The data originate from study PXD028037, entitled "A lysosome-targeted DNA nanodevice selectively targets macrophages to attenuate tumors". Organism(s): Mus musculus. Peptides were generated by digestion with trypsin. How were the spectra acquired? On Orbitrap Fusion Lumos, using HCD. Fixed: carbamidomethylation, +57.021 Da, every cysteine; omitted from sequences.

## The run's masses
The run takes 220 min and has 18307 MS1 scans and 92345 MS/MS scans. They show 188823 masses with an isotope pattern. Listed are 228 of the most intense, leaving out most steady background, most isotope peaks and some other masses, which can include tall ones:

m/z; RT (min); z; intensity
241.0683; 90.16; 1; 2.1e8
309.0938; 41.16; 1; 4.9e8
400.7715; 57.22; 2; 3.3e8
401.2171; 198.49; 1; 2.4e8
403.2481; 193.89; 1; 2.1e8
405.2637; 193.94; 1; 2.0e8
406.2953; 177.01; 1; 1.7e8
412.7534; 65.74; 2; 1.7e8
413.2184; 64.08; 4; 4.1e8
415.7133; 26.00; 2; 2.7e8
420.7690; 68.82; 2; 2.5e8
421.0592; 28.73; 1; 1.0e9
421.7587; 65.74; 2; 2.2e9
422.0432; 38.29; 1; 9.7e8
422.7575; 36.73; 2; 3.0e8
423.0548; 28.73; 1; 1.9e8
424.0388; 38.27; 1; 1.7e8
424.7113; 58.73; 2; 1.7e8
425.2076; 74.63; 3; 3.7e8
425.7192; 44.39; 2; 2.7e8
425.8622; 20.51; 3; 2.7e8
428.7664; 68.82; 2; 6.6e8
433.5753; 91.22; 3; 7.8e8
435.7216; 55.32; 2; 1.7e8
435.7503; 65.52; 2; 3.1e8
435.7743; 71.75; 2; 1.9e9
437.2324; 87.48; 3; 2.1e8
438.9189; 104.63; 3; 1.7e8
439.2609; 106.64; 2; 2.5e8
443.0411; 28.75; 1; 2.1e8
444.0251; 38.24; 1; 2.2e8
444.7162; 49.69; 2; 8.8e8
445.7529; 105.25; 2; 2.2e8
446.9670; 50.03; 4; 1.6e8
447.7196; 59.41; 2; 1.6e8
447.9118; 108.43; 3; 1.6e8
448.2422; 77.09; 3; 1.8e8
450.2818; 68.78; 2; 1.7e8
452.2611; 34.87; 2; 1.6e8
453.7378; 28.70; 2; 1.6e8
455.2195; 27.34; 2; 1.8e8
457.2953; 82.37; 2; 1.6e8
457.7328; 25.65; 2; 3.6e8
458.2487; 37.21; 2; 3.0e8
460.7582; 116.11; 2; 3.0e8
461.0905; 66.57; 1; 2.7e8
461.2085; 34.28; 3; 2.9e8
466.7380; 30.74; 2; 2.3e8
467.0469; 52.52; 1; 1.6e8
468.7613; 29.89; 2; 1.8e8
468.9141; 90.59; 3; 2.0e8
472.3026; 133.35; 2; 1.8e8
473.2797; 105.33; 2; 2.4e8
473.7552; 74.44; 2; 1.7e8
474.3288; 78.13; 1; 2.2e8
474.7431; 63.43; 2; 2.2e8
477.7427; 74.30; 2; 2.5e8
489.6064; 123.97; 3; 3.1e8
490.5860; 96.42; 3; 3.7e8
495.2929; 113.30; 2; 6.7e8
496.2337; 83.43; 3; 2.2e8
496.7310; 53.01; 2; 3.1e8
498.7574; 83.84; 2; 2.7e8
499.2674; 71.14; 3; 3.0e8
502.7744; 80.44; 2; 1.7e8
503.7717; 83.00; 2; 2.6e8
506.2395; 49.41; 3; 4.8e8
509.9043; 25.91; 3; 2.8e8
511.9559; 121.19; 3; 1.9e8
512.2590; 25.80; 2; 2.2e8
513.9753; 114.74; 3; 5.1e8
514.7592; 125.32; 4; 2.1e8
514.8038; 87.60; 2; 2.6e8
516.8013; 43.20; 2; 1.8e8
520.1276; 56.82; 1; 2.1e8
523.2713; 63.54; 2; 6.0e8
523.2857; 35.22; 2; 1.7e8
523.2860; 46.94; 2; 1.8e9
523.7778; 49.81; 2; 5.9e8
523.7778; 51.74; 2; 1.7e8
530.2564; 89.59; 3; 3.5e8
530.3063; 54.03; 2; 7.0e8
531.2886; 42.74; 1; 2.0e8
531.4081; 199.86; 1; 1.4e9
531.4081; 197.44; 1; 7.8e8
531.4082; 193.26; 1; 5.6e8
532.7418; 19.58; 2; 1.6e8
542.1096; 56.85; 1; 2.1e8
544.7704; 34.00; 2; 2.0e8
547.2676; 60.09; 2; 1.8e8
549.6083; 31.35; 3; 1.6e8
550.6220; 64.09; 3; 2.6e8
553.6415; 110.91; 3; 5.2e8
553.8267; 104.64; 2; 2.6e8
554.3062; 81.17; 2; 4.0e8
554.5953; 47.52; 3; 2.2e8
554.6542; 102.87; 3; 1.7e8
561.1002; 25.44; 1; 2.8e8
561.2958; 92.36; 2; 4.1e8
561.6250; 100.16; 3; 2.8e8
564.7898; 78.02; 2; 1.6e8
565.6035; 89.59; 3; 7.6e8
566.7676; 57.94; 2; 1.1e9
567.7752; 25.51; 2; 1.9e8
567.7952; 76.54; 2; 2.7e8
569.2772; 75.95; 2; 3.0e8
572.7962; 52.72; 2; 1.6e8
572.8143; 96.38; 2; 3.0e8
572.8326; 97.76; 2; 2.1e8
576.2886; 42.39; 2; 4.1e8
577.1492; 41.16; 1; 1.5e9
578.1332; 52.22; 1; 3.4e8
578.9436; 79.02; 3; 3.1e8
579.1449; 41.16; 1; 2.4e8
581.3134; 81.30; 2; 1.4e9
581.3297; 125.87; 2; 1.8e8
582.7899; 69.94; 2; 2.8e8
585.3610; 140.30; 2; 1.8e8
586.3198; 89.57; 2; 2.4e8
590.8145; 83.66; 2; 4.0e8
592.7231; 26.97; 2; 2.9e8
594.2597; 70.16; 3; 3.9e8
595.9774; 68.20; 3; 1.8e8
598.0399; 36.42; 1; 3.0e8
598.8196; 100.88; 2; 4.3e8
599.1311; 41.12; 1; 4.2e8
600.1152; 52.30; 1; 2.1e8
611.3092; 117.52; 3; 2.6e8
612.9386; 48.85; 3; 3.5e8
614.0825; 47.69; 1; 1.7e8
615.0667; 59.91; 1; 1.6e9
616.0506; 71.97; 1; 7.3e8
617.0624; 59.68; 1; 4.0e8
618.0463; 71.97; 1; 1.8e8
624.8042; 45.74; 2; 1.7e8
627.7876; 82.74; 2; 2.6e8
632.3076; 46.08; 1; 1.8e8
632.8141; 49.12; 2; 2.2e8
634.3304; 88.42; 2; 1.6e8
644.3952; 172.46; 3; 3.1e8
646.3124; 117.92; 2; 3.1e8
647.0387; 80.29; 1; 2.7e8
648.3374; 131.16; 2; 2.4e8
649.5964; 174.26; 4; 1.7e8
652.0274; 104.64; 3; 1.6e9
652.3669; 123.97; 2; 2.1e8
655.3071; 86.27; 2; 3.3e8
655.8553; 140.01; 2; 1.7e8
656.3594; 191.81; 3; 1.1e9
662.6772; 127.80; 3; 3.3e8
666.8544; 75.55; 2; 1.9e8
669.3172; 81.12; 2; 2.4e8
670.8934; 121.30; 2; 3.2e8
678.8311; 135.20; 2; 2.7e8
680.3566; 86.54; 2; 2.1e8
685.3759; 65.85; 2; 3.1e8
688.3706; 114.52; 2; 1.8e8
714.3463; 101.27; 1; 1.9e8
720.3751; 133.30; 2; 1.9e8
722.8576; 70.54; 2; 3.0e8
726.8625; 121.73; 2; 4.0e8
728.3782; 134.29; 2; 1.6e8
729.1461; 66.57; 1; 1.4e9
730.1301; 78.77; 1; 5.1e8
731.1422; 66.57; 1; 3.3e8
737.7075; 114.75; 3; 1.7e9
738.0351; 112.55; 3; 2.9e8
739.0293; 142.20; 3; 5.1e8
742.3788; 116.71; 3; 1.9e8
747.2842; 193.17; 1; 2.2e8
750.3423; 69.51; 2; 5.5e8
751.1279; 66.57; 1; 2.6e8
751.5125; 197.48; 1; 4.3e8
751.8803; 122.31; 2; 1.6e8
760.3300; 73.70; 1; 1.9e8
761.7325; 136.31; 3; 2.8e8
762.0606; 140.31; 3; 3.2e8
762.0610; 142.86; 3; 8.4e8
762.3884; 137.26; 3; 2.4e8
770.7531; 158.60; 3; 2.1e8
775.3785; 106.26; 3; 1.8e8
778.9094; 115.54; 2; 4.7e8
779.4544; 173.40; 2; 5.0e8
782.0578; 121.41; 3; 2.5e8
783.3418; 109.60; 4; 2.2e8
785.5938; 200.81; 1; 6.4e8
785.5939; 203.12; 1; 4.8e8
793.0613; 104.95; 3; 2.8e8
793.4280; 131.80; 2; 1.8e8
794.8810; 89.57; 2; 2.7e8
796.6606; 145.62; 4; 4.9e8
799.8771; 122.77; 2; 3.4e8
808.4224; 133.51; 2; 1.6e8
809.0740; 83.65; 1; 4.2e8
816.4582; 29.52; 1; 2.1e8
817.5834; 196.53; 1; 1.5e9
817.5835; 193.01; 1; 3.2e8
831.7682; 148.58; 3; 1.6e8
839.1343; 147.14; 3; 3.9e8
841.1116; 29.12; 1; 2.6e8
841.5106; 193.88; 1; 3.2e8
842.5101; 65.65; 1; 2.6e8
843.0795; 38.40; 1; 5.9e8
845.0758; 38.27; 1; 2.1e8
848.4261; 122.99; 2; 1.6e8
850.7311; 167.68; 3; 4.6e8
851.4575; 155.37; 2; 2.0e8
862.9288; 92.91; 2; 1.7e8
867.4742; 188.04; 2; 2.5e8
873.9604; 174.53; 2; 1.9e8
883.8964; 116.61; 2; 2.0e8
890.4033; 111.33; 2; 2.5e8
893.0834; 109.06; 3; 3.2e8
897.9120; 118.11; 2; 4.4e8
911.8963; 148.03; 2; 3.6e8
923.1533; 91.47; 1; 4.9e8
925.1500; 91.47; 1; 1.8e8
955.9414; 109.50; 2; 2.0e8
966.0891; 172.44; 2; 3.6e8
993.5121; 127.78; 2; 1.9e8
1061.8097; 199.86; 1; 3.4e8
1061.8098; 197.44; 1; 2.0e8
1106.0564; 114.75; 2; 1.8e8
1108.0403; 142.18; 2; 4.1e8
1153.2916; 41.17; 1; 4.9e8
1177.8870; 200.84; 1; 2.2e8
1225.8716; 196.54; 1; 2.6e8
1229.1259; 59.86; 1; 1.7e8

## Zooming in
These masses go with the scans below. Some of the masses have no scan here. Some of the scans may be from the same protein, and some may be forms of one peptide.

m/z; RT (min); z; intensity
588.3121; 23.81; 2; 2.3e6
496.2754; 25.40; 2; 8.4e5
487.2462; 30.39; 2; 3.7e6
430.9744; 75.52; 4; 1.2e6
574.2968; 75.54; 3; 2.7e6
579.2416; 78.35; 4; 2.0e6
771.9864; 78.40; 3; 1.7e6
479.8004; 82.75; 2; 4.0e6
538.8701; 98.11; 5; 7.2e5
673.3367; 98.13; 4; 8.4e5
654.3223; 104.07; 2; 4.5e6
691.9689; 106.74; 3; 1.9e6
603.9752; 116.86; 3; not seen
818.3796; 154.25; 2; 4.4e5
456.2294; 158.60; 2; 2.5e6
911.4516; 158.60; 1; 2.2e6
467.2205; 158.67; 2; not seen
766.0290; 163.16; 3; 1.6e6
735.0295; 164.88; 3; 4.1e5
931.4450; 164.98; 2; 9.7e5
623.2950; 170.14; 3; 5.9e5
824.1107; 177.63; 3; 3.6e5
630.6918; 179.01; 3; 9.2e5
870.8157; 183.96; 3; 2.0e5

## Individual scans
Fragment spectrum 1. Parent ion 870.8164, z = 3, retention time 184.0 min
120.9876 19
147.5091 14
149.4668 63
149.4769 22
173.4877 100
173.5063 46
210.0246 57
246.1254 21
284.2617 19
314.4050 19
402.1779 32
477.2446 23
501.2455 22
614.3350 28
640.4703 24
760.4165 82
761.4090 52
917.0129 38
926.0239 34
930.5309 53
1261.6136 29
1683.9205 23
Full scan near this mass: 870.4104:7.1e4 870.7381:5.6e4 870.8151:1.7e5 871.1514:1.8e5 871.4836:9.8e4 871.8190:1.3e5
Assignment: CLQVLFPPAQIAQTLGISPTQLSK
Match confidence: fairly high
From: Conserved oligomeric Golgi complex subunit 8 (Cog8, Q9JJA2)
Fragment annotation:
a2	246.1254
b3	402.1779
b4	501.2455
b5	614.3350
y7	760.4165
b6	761.4090
y18-NH3++	917.0129
y9	930.5309

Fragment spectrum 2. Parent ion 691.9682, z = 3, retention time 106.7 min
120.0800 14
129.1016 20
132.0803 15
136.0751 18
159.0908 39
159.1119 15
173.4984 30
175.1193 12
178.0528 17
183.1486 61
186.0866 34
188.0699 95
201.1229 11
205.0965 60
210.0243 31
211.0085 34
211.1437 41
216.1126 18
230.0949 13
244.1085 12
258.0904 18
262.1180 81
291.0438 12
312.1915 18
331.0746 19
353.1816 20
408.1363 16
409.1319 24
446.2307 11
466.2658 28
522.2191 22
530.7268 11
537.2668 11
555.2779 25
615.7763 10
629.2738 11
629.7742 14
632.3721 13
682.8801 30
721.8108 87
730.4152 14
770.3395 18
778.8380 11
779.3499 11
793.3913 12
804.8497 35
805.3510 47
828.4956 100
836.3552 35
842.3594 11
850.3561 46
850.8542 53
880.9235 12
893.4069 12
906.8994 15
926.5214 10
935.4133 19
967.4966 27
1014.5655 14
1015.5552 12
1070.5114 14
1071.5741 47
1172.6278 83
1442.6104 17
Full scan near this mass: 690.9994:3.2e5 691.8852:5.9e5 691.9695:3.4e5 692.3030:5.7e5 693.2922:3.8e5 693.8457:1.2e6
Assignment: GQFESHLRDCPDPCIGW
Match confidence: high
From: Acid ceramidase (Asah1, Q9WV54)
Fragment annotation:
imm F	120.0800
imm W	159.0908
b2	186.0866
y1	205.0965
y2-H2O	244.1085
y2	262.1180
b10++	615.7763
b12++	721.8108
b13++	770.3395
b14++	850.3561
b14++ isotope	850.8542
b15++	906.8994
b16++	935.4133
b9	1070.5114
b12	1442.6104

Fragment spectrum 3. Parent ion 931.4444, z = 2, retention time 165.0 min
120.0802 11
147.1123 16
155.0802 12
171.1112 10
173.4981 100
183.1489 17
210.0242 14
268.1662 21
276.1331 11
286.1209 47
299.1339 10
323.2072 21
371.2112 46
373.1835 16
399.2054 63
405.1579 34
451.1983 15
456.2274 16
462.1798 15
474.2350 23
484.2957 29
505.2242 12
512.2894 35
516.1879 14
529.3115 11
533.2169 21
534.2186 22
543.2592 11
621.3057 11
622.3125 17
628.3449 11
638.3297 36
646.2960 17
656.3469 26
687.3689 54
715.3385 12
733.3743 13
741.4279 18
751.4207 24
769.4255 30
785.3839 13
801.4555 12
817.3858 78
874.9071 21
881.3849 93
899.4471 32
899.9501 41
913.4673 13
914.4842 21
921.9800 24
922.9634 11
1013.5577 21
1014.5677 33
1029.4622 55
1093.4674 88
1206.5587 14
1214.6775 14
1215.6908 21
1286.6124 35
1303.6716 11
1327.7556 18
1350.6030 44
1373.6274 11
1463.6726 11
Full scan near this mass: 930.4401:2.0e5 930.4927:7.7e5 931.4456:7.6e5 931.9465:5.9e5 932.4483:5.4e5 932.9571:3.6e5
Assignment: LPGMIGSLPDPFGEEM(ox)R
Match confidence: high
From: Acid ceramidase (Asah1, Q9WV54)
Fragment annotation:
imm F	120.0802
a2	183.1489
b3	268.1662
PGM internal	286.1209
a4	371.2112
b4	399.2054
y3	451.1983
PGMIG internal	456.2274
a5	484.2957
b5	512.2894
PGMIGS internal	543.2592
b7-H2O	638.3297
b7	656.3469
b8-H2O	751.4207
b8	769.4255
y7-CH4SO	817.3858
y16++	874.9071
y7	881.3849
prec-CH4SO++	899.4471
prec-CH4SO++ isotope	899.9501
y9-CH4SO	1029.4622
y9	1093.4674
y10	1206.5587
y12-CH4SO	1286.6124
y12	1350.6030
y13	1463.6726
Likely co-fragmented peptide: CPFGALSIVNLPSNLEK [z=2] - y1 147.1123, b3 405.1579, b4 462.1798, b5 533.2169, y6 687.3689

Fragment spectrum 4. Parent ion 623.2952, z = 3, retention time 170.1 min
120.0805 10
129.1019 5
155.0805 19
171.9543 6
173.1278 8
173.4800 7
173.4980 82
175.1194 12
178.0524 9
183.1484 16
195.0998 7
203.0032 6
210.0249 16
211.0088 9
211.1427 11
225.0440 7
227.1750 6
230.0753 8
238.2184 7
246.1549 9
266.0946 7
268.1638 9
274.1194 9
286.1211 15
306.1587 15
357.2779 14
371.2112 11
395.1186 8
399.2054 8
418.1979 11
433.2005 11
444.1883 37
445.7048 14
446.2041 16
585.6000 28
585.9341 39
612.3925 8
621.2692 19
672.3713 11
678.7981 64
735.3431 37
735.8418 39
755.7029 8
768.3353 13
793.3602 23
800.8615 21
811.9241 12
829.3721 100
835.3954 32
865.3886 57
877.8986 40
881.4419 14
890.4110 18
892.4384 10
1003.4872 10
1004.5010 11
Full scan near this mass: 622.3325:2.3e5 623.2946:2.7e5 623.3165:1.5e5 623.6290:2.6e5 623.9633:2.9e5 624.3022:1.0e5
Against scan 3, this peptide measures about 5.99 Da heavier. Recurring here: that scan's b3 and b4. Moved by the same mass, divided by the ion's charge: that scan's y16++ to 877.8986.
Assignment: LPGMIGSLPDPFGEEMR with a sodium ion in place of a proton (+21.982 Da) (unlocalised)
Match confidence: fairly high
From: Acid ceramidase (Asah1, Q9WV54)
Fragment annotation:
imm F	120.0805
PG internal	155.0805
y1	175.1194
a2	183.1484
b2	211.1427
b3	268.1638
PGM internal	286.1211
y2	306.1587
a4	371.2112
b4	399.2054
y7++	433.2005
y16+++	585.6000
y16+++ isotope	585.9341
y5	621.2692
y12++	678.7981
y13++	735.3431
y13++ isotope	735.8418
y6	768.3353
y14++	800.8615
y15++	829.3721
y7	865.3886
y16++	877.8986
b10	1003.4872

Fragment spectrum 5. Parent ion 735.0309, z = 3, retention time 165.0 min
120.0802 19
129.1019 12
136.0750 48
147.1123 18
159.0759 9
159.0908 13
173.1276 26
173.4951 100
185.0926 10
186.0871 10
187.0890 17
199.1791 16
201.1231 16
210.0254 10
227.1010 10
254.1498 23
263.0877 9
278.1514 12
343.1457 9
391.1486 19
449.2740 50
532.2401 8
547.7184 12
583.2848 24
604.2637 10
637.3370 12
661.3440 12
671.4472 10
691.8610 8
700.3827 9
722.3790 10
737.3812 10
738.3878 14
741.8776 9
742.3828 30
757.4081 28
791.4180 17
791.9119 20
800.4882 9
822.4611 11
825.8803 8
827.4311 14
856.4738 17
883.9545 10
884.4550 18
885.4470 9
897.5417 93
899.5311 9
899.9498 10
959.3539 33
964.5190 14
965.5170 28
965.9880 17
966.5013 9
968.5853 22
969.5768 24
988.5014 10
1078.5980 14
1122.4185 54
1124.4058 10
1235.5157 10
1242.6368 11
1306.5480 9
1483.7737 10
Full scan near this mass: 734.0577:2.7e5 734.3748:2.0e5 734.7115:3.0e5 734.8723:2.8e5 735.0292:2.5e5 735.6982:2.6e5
Assignment: ASTFCGTPDYIAPEILQGLK, carrying a sodium ion in place of a proton (+21.982 Da) at an undetermined site
Match confidence: low
From: Protein kinase C delta type (Prkcd, P28867), if the peptide is right
Fragment annotation:
imm F	120.0802
y1-H2O	129.1019
imm Y	136.0750
y1	147.1123
b2	159.0759
y8++	449.2740
y6	671.4472
y7	800.4882
y8	897.5417
b9	959.3539
y9	968.5853
b10	1122.4185
b11	1235.5157
b12	1306.5480

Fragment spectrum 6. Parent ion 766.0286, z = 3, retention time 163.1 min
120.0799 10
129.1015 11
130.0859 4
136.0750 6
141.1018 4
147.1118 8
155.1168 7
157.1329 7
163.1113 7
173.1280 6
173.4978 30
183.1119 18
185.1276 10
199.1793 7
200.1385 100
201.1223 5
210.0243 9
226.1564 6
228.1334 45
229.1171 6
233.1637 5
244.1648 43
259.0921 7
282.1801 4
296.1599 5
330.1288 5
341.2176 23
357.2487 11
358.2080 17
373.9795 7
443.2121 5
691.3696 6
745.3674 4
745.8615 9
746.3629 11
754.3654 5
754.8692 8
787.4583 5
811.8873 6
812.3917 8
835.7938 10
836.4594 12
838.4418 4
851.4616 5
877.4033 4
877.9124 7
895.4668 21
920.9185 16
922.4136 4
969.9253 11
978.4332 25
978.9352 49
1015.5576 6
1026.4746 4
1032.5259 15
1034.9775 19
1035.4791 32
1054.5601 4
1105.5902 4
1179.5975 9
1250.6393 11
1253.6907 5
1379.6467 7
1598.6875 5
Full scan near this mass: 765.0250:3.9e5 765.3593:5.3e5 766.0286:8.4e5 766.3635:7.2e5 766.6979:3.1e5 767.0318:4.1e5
Assignment: NLIDSMDQEAFHGFSFVNPK
Match confidence: high
From: Protein kinase C delta type (Prkcd, P28867)
Fragment annotation:
imm F	120.0799
y1-H2O	129.1015
y1-NH3	130.0859
y1	147.1118
a2	200.1385
ID-CO internal	201.1223
y2-H2O	226.1564
b2	228.1334
ID internal	229.1171
y2	244.1648
b3	341.2176
y3	358.2080
y6	691.3696
y13-H2O++	745.3674
y13-NH3++	745.8615
y13-NH3++ isotope	746.3629
y13++	754.3654
y13++ isotope	754.8692
y14++	811.8873
y14++ isotope	812.3917
y7	838.4418
y15++	877.4033
y15++ isotope	877.9124
y8	895.4668
y16++	920.9185
b17++	969.9253
y17++	978.4332
y17++ isotope	978.9352
y18-NH3++	1026.4746
y9	1032.5259
y18++	1034.9775
y18++ isotope	1035.4791
y10	1179.5975
y11	1250.6393
y12	1379.6467

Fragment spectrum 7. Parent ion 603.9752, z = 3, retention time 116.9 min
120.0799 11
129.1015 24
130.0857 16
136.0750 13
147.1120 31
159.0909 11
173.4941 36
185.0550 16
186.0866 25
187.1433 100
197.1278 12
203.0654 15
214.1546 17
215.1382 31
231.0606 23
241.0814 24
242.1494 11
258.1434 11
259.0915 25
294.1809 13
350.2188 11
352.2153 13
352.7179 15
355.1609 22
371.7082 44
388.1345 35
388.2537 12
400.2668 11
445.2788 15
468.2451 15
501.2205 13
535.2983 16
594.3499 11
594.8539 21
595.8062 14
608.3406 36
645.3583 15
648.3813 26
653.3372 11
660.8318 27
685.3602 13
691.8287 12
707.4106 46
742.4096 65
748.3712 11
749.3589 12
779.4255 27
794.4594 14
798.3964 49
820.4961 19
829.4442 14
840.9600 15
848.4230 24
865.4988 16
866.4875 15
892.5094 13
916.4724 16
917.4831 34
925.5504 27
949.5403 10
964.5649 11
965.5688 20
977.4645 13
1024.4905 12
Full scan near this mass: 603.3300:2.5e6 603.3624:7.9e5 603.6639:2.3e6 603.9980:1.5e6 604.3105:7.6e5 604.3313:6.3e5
Assignment: unknown

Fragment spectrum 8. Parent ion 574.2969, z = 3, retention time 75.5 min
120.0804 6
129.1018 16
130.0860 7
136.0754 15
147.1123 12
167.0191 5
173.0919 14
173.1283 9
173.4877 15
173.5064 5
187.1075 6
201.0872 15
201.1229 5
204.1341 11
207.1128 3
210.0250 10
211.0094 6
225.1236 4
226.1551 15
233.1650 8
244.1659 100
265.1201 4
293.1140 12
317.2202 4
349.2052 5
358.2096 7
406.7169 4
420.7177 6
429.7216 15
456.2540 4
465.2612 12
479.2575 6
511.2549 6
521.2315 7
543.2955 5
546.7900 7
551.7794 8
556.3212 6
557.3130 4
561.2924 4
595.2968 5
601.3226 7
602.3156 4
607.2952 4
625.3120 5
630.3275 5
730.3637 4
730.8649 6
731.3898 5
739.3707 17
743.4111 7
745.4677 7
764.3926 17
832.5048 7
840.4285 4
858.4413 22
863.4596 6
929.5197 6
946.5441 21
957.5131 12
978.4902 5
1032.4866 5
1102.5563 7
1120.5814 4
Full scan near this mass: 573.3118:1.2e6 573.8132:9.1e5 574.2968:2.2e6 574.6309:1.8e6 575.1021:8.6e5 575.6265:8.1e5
Assignment: ERKESLDVYELDPK
Match confidence: high
From: Acid ceramidase (Asah1, Q9WV54)
Fragment annotation:
y1-H2O	129.1018
y1-NH3	130.0860
imm Y	136.0754
y1	147.1123
y2-H2O	226.1551
y2	244.1659
YE-CO internal	265.1201
YE internal	293.1140
b7-H2O++	420.7177
b7++	429.7216
b8++	479.2575
YELD internal	521.2315
b4	543.2955
b9-H2O++	551.7794
y5	601.3226
b10++	625.3120
b5	630.3275
b12-H2O++	730.3637
b12-NH3++	730.8649
b12++	739.3707
b6	743.4111
y6	764.3926
b7-H2O	840.4285
b7	858.4413
y7	863.4596
a8	929.5197
b8	957.5131
y8	978.4902
b9-H2O	1102.5563
b9	1120.5814

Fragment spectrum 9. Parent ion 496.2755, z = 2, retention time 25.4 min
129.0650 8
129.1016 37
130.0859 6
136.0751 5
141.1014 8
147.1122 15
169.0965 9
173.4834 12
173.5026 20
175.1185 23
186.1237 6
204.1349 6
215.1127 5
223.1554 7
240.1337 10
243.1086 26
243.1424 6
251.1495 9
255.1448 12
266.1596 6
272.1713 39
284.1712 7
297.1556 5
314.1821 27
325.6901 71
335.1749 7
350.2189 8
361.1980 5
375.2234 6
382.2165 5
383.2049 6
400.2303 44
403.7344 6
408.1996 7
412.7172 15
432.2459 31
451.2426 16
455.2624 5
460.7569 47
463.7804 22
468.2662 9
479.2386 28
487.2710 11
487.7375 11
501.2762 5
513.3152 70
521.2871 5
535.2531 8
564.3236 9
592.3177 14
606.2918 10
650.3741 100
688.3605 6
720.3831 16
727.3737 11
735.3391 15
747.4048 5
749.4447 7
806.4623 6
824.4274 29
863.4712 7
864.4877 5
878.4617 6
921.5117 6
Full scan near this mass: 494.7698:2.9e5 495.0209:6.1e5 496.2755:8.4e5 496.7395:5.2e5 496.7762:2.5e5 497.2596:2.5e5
Assignment: QGRSPYKR
Match confidence: medium
From: PR domain-containing protein 11 (Prdm11, A2AGX3), if the peptide is right
Fragment annotation:
imm Y	136.0751
y1	175.1185
b4++	215.1127
y5++	325.6901
y6++	403.7344
y7++	432.2459
prec-H2O++	487.2710
y6	806.4623
y7	863.4712

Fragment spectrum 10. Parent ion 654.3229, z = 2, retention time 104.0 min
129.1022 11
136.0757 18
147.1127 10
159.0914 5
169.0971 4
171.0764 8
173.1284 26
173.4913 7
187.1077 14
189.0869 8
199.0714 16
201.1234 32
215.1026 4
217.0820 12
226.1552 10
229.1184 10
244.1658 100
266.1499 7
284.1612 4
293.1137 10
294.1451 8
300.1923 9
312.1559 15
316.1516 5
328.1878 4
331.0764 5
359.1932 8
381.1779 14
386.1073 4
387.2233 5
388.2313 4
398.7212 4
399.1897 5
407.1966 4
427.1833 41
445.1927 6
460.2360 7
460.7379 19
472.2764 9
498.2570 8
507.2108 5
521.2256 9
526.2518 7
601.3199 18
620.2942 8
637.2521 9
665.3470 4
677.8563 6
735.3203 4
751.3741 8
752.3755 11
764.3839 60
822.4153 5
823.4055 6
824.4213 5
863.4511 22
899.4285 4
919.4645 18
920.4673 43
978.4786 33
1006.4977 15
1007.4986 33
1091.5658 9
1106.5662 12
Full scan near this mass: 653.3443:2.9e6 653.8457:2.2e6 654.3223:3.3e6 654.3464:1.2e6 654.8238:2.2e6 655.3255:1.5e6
Against scan 8, this peptide measures about 413.24 Da lighter. The peaks in common include that scan's y1, y2, y5, y6, y7 and y8. Shifted by that mass: that scan's b7 to 445.1927 (b4 here).
Assignment: ESLDVYELDPK
Match confidence: high
From: Acid ceramidase (Asah1, Q9WV54)
Fragment annotation:
y1-H2O	129.1022
imm Y	136.0757
y1	147.1127
SL-CO internal	173.1284
DV-CO internal	187.1077
a2	189.0869
b2-H2O	199.0714
SL internal	201.1234
DV internal	215.1026
b2	217.0820
y2-H2O	226.1552
LD internal	229.1184
y2	244.1658
YE internal	293.1137
b3-H2O	312.1559
SLD internal	316.1516
LDV internal	328.1878
y3	359.1932
b4-H2O	427.1833
b4	445.1927
y4	472.2764
DVYE internal	507.2108
YELD internal	521.2256
b5-H2O	526.2518
y5	601.3199
y6	764.3839
y7	863.4511
y8	978.4786
y9	1091.5658

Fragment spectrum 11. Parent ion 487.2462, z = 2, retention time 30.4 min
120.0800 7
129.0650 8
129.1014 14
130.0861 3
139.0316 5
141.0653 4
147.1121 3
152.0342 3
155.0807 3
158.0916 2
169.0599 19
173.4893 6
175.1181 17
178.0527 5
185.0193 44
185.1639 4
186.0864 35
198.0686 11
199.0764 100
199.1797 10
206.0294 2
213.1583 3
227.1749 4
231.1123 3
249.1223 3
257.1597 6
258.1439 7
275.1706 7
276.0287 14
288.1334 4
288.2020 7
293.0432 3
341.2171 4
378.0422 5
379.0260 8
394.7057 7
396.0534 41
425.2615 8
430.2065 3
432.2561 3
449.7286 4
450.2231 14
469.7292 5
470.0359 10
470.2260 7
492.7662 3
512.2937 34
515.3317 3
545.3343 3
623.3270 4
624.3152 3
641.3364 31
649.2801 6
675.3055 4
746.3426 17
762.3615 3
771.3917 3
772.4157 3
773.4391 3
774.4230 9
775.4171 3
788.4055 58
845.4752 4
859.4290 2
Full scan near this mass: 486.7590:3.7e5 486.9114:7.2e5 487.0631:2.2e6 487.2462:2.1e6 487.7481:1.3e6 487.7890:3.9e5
Assignment: GQFESHLR
Match confidence: high
From: Acid ceramidase (Asah1, Q9WV54)
Fragment annotation:
imm F	120.0800
a2	158.0916
b2-NH3	169.0599
y1	175.1181
b2	186.0864
y2	288.2020
y6++	394.7057
y3	425.2615
y7-H2O++	449.7286
y7-NH3++	450.2231
y4	512.2937
y5-H2O	623.3270
y5-NH3	624.3152
y5	641.3364
y6	788.4055

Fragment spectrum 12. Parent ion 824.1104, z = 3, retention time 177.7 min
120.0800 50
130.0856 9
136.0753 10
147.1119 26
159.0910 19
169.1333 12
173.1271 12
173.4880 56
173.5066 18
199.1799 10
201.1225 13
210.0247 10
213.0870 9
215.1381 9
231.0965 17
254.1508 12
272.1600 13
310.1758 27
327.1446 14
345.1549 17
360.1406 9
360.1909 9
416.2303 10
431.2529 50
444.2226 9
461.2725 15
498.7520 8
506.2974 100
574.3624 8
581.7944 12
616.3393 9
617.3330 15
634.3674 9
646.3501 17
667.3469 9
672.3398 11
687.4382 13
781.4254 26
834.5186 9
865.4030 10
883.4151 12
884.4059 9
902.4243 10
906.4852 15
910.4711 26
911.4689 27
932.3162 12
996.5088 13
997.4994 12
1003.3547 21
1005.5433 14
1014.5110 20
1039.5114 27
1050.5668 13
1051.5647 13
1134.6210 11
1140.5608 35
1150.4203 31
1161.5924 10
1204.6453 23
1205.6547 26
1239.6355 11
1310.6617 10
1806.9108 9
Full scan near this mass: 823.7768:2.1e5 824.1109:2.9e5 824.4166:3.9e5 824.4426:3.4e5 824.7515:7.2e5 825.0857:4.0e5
Assignment: IATKEDFLSSDVLDTFILSVQK picked at isotope +1
Match confidence: fairly high
From: Heparanase (Hpse, Q6YGZ1)
Fragment annotation:
imm F	120.0800
y1-NH3	130.0856
y1	147.1119
b5++	272.1600
y4	461.2725
y5	574.3624
y6	687.4382
y7	834.5186
b16-NH3++	883.4151
y16++	906.4852
b18-NH3++	996.5088
b9	1005.5433
y9	1050.5668
y9 isotope	1051.5647

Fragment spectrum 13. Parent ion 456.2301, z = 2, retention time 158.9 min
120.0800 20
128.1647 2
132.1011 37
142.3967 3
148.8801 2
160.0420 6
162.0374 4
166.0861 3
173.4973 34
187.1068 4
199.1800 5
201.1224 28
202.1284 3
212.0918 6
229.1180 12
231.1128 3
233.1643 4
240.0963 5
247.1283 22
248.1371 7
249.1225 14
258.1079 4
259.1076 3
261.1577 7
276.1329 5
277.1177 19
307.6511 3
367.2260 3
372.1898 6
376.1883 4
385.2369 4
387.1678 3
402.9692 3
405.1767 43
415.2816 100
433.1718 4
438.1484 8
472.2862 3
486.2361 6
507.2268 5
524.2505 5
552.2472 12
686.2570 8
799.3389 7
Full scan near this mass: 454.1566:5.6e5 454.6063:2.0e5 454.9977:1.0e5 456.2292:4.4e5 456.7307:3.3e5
Assignment: FEQFLDI
Match confidence: high
From: Protein kinase C delta type (Prkcd, P28867)
Fragment annotation:
imm F	120.0800
y1	132.1011
y2-H2O	229.1180
y2	247.1283
a2	249.1225
b2-H2O	259.1076
b2	277.1177
FLD internal	376.1883
b3-H2O	387.1678
b3	405.1767
a4	524.2505
b4	552.2472

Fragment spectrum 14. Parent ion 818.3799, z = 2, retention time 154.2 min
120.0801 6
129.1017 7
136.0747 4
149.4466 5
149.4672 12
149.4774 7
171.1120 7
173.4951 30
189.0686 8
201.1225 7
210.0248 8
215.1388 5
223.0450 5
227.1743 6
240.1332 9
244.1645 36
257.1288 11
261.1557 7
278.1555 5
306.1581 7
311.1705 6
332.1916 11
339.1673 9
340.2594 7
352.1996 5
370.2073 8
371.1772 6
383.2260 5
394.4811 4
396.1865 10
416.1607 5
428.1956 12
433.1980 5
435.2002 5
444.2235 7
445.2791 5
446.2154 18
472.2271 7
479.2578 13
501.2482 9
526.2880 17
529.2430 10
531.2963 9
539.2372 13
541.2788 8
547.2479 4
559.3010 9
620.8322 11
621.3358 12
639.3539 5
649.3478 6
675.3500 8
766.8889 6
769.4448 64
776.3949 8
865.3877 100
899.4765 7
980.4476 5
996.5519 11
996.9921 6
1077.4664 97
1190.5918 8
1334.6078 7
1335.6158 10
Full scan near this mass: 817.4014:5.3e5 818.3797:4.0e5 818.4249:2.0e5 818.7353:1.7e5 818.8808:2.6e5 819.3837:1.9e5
Against scan 4, this peptide measures about 232.12 Da lighter. The peaks in common include that scan's y2, y7 and y7++.
Assignment: GMIGSLPDPFGEEMR
Match confidence: high
From: Acid ceramidase (Asah1, Q9WV54)
Fragment annotation:
imm F	120.0801
b2	189.0686
y2	306.1581
b5-H2O	428.1956
y7++	433.1980
y3	435.2002
b5	446.2154
a6	531.2963
y9++	539.2372
b6-H2O	541.2788
b6	559.3010
y7	865.3877
y9	1077.4664
y12	1334.6078
y12 isotope	1335.6158

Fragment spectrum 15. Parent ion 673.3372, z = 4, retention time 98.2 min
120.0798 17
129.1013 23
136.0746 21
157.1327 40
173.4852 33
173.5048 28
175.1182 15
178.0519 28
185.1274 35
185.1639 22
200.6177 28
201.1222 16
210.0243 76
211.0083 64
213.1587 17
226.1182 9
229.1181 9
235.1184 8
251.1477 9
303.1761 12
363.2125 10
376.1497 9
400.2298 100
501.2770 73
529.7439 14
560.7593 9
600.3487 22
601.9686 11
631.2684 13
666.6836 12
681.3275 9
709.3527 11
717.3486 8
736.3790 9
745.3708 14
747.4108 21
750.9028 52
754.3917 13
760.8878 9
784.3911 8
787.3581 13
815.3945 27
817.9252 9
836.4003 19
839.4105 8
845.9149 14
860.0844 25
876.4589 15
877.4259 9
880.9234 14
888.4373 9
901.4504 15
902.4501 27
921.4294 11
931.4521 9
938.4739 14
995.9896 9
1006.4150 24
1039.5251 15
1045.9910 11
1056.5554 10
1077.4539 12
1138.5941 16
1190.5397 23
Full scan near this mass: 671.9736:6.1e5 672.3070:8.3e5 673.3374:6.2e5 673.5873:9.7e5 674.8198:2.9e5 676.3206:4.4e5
Assignment: LAADNSKDPYDPHKVYEFVTPGAR
Match confidence: high
From: Interferon regulatory factor 3 (Irf3, P70671)
Fragment annotation:
imm F	120.0798
imm Y	136.0746
a2	157.1327
y1	175.1182
b2	185.1274
y4++	200.6177
VT internal	201.1222
PGA internal	226.1182
PH internal	235.1184
y3	303.1761
PHK internal	363.2125
DPY internal	376.1497
y4	400.2298
y5	501.2770
b10-NH3++	529.7439
y6	600.3487
y7	747.4108
y13++	750.9028
PHKVYE internal	754.3917
b8	815.3945
b23+++	839.4105
y8	876.4589
y16++	938.4739
y17++	995.9896
y9	1039.5251
b18++	1045.9910
y10	1138.5941
b11	1190.5397

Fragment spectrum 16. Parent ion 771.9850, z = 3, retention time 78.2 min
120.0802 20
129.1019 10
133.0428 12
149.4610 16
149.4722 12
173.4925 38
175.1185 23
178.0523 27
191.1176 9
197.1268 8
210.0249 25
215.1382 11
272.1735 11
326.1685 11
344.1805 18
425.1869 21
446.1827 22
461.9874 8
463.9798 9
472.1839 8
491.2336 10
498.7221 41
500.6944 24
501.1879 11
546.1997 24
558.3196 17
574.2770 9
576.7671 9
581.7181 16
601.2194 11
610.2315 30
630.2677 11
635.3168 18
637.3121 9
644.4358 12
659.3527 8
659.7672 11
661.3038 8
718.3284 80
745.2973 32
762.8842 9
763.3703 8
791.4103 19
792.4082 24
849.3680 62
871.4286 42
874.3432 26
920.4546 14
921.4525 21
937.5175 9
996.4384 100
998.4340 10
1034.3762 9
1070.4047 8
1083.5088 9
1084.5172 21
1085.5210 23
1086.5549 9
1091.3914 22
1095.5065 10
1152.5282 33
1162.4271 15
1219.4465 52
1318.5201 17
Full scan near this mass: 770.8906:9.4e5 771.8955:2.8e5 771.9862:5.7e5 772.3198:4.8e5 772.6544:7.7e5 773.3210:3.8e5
Assignment: RECPSDECGAGVFMGSHFDR
Match confidence: high
From: Ubiquitin-ribosomal protein eS31 fusion protein (Rps27a, P62983)
Fragment annotation:
imm F	120.0802
imm C(cam)	133.0428
y1	175.1185
y7++	425.1869
b3	446.1827
y8++	498.7221
b9++	546.1997
y4	574.2770
y10++	576.7671
b10++	581.7181
b11-H2O++	601.2194
b11++	610.2315
b5	630.2677
b12++	659.7672
y5	661.3038
y6	718.3284
b6	745.2973
y7	849.3680
b7	874.3432
y8	996.4384
b8	1034.3762
b9	1091.3914
y9	1095.5065
y10	1152.5282
b10	1162.4271
b11	1219.4465
b12	1318.5201

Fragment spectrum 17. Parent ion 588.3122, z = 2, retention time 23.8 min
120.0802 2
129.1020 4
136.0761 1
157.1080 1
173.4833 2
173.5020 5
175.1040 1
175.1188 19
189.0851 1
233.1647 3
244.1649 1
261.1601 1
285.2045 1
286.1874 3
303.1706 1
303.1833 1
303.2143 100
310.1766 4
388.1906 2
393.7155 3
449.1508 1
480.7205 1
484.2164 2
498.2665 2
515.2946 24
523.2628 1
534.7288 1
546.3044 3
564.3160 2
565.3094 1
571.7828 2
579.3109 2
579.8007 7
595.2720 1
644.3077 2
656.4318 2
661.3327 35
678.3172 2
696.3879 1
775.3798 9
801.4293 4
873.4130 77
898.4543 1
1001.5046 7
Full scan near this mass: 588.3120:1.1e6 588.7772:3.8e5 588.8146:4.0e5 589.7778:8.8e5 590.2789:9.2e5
Assignment: LFERDPDKR
Match confidence: high
From: Protein kinase C delta type (Prkcd, P28867)
Fragment annotation:
imm F	120.0802
y1-H2O	157.1080
y1	175.1188
a2	233.1647
b2	261.1601
y2-H2O	285.2045
y2-NH3	286.1874
y2	303.2143
y6++	393.7155
RDPD internal	484.2164
y4-NH3	498.2665
y4	515.2946
y8-NH3++	523.2628
b4	546.3044
prec-H2O++	579.3109
prec-NH3++	579.8007
b5-NH3	644.3077
b5	661.3327
b7	873.4130
b8	1001.5046

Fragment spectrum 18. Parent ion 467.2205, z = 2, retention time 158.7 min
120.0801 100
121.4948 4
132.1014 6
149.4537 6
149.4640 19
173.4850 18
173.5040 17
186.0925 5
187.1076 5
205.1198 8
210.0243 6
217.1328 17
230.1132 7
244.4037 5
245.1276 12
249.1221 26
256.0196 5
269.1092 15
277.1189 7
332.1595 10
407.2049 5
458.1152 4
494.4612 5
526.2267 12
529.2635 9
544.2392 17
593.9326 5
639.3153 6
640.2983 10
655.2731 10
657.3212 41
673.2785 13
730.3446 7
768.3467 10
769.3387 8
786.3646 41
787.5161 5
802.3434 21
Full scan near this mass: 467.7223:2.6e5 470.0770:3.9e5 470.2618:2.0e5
Against scan 13, this peptide measures about 21.98 Da heavier. Recurring here: that scan's b2 and y1. Shifted by that mass: that scan's y2 to 269.1092.
Assignment: FEQFLDI with a sodium ion in place of a proton (+21.982 Da) (unlocalised)
Match confidence: fairly high
From: Protein kinase C delta type (Prkcd, P28867)
Fragment annotation:
imm F	120.0801
y1	132.1014
a2	249.1221
y2	269.1092
b2	277.1189
QFLD(na) internal	526.2267
y4	529.2635
y5-H2O	639.3153
y5-NH3	640.2983
y5	657.3212
y6-H2O	768.3467
y6-NH3	769.3387
y6	786.3646
b6	802.3434

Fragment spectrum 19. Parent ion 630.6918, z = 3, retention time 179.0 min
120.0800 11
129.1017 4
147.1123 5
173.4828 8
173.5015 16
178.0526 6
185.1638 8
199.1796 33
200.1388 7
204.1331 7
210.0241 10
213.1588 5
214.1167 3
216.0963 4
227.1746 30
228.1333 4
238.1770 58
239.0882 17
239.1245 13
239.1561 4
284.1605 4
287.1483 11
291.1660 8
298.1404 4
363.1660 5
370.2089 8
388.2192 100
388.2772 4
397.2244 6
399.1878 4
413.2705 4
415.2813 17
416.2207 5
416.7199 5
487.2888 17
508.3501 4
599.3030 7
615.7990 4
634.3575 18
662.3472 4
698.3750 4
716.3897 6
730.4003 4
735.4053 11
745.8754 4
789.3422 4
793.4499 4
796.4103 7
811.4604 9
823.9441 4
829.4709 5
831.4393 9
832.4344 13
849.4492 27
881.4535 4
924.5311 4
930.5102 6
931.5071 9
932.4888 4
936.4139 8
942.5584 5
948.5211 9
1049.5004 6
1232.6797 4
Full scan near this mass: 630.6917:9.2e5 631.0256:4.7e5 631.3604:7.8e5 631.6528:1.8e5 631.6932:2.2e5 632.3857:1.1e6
Assignment: ILVN(deam)SITSLVNTFVPSGK
Match confidence: fairly high
From: Acid ceramidase (Asah1, Q9WV54)
Fragment annotation:
imm F	120.0800
y1-H2O	129.1017
y1	147.1123
LV-CO internal	185.1638
a2	199.1796
y2	204.1331
LV internal	213.1588
NT internal	216.0963
b2	227.1746
VPS internal	284.1605
y3	291.1660
NTF internal	363.1660
y4-H2O	370.2089
y4	388.2192
y8-H2O++	416.2207
y8-NH3++	416.7199
y5	487.2888
y6	634.3575
y14-H2O++	716.3897
y7	735.4053
b8-H2O	811.4604
y16-NH3++	823.9441
b8	829.4709
y8-H2O	831.4393
y16++	832.4344
y8	849.4492
b9-H2O	924.5311
y9-H2O	930.5102
b9	942.5584
y9	948.5211

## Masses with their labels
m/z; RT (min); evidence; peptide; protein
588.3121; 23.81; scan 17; LFERDPDKR; Prkcd
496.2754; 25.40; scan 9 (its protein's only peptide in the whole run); QGRSPYKR (uncertain); Prdm11, if the peptide is right (rests on one peptide)
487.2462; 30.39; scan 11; GQFESHLR; Asah1
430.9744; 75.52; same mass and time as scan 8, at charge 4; ERKESLDVYELDPK; Asah1
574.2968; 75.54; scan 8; ERKESLDVYELDPK; Asah1
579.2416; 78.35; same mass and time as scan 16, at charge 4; RECPSDECGAGVFMGSHFDR; Rps27a
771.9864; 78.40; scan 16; RECPSDECGAGVFMGSHFDR; Rps27a
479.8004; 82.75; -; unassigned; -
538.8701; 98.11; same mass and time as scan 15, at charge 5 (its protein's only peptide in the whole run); LAADNSKDPYDPHKVYEFVTPGAR; Irf3 (rests on one peptide)
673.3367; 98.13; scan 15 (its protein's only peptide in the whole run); LAADNSKDPYDPHKVYEFVTPGAR; Irf3 (rests on one peptide)
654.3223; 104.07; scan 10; ESLDVYELDPK; Asah1
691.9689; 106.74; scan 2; GQFESHLRDCPDPCIGW; Asah1
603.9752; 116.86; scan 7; unassigned; -
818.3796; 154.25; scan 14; GMIGSLPDPFGEEMR; Asah1
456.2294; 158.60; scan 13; FEQFLDI; Prkcd
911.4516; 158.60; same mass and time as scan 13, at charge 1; FEQFLDI; Prkcd
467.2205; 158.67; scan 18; FEQFLDI + a sodium ion in place of a proton (+21.982 Da) (site open); Prkcd
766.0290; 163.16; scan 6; NLIDSMDQEAFHGFSFVNPK; Prkcd
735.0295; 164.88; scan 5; ASTFCGTPDYIAPEILQGLK with a sodium ion in place of a proton (+21.982 Da); the site is not settled (only a guess); Prkcd, if the peptide is right
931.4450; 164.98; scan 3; LPGMIGSLPDPFGEEM(ox)R; Asah1
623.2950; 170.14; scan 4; LPGMIGSLPDPFGEEMR with a sodium ion in place of a proton (+21.982 Da) (unlocalised); Asah1
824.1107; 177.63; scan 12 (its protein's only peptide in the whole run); IATKEDFLSSDVLDTFILSVQK picked at isotope +1; Hpse (rests on one peptide)
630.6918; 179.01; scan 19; ILVN(deam)SITSLVNTFVPSGK; Asah1
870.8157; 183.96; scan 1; CLQVLFPPAQIAQTLGISPTQLSK; Cog8

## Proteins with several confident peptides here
- Scans 2, 3, 4, 8, 10, 11, 14 and 19: 7 peptides of Acid ceramidase (Asah1, Q9WV54). These scans cover residues 74-91, 100-116, 296-309 and 378-394 of its 394 residues.
- Scans 6, 13, 17 and 18: 3 peptides of Protein kinase C delta type (Prkcd, P28867). These scans cover residues 580-588 and 648-674 of its 674 residues. Scan 5 may belong here too.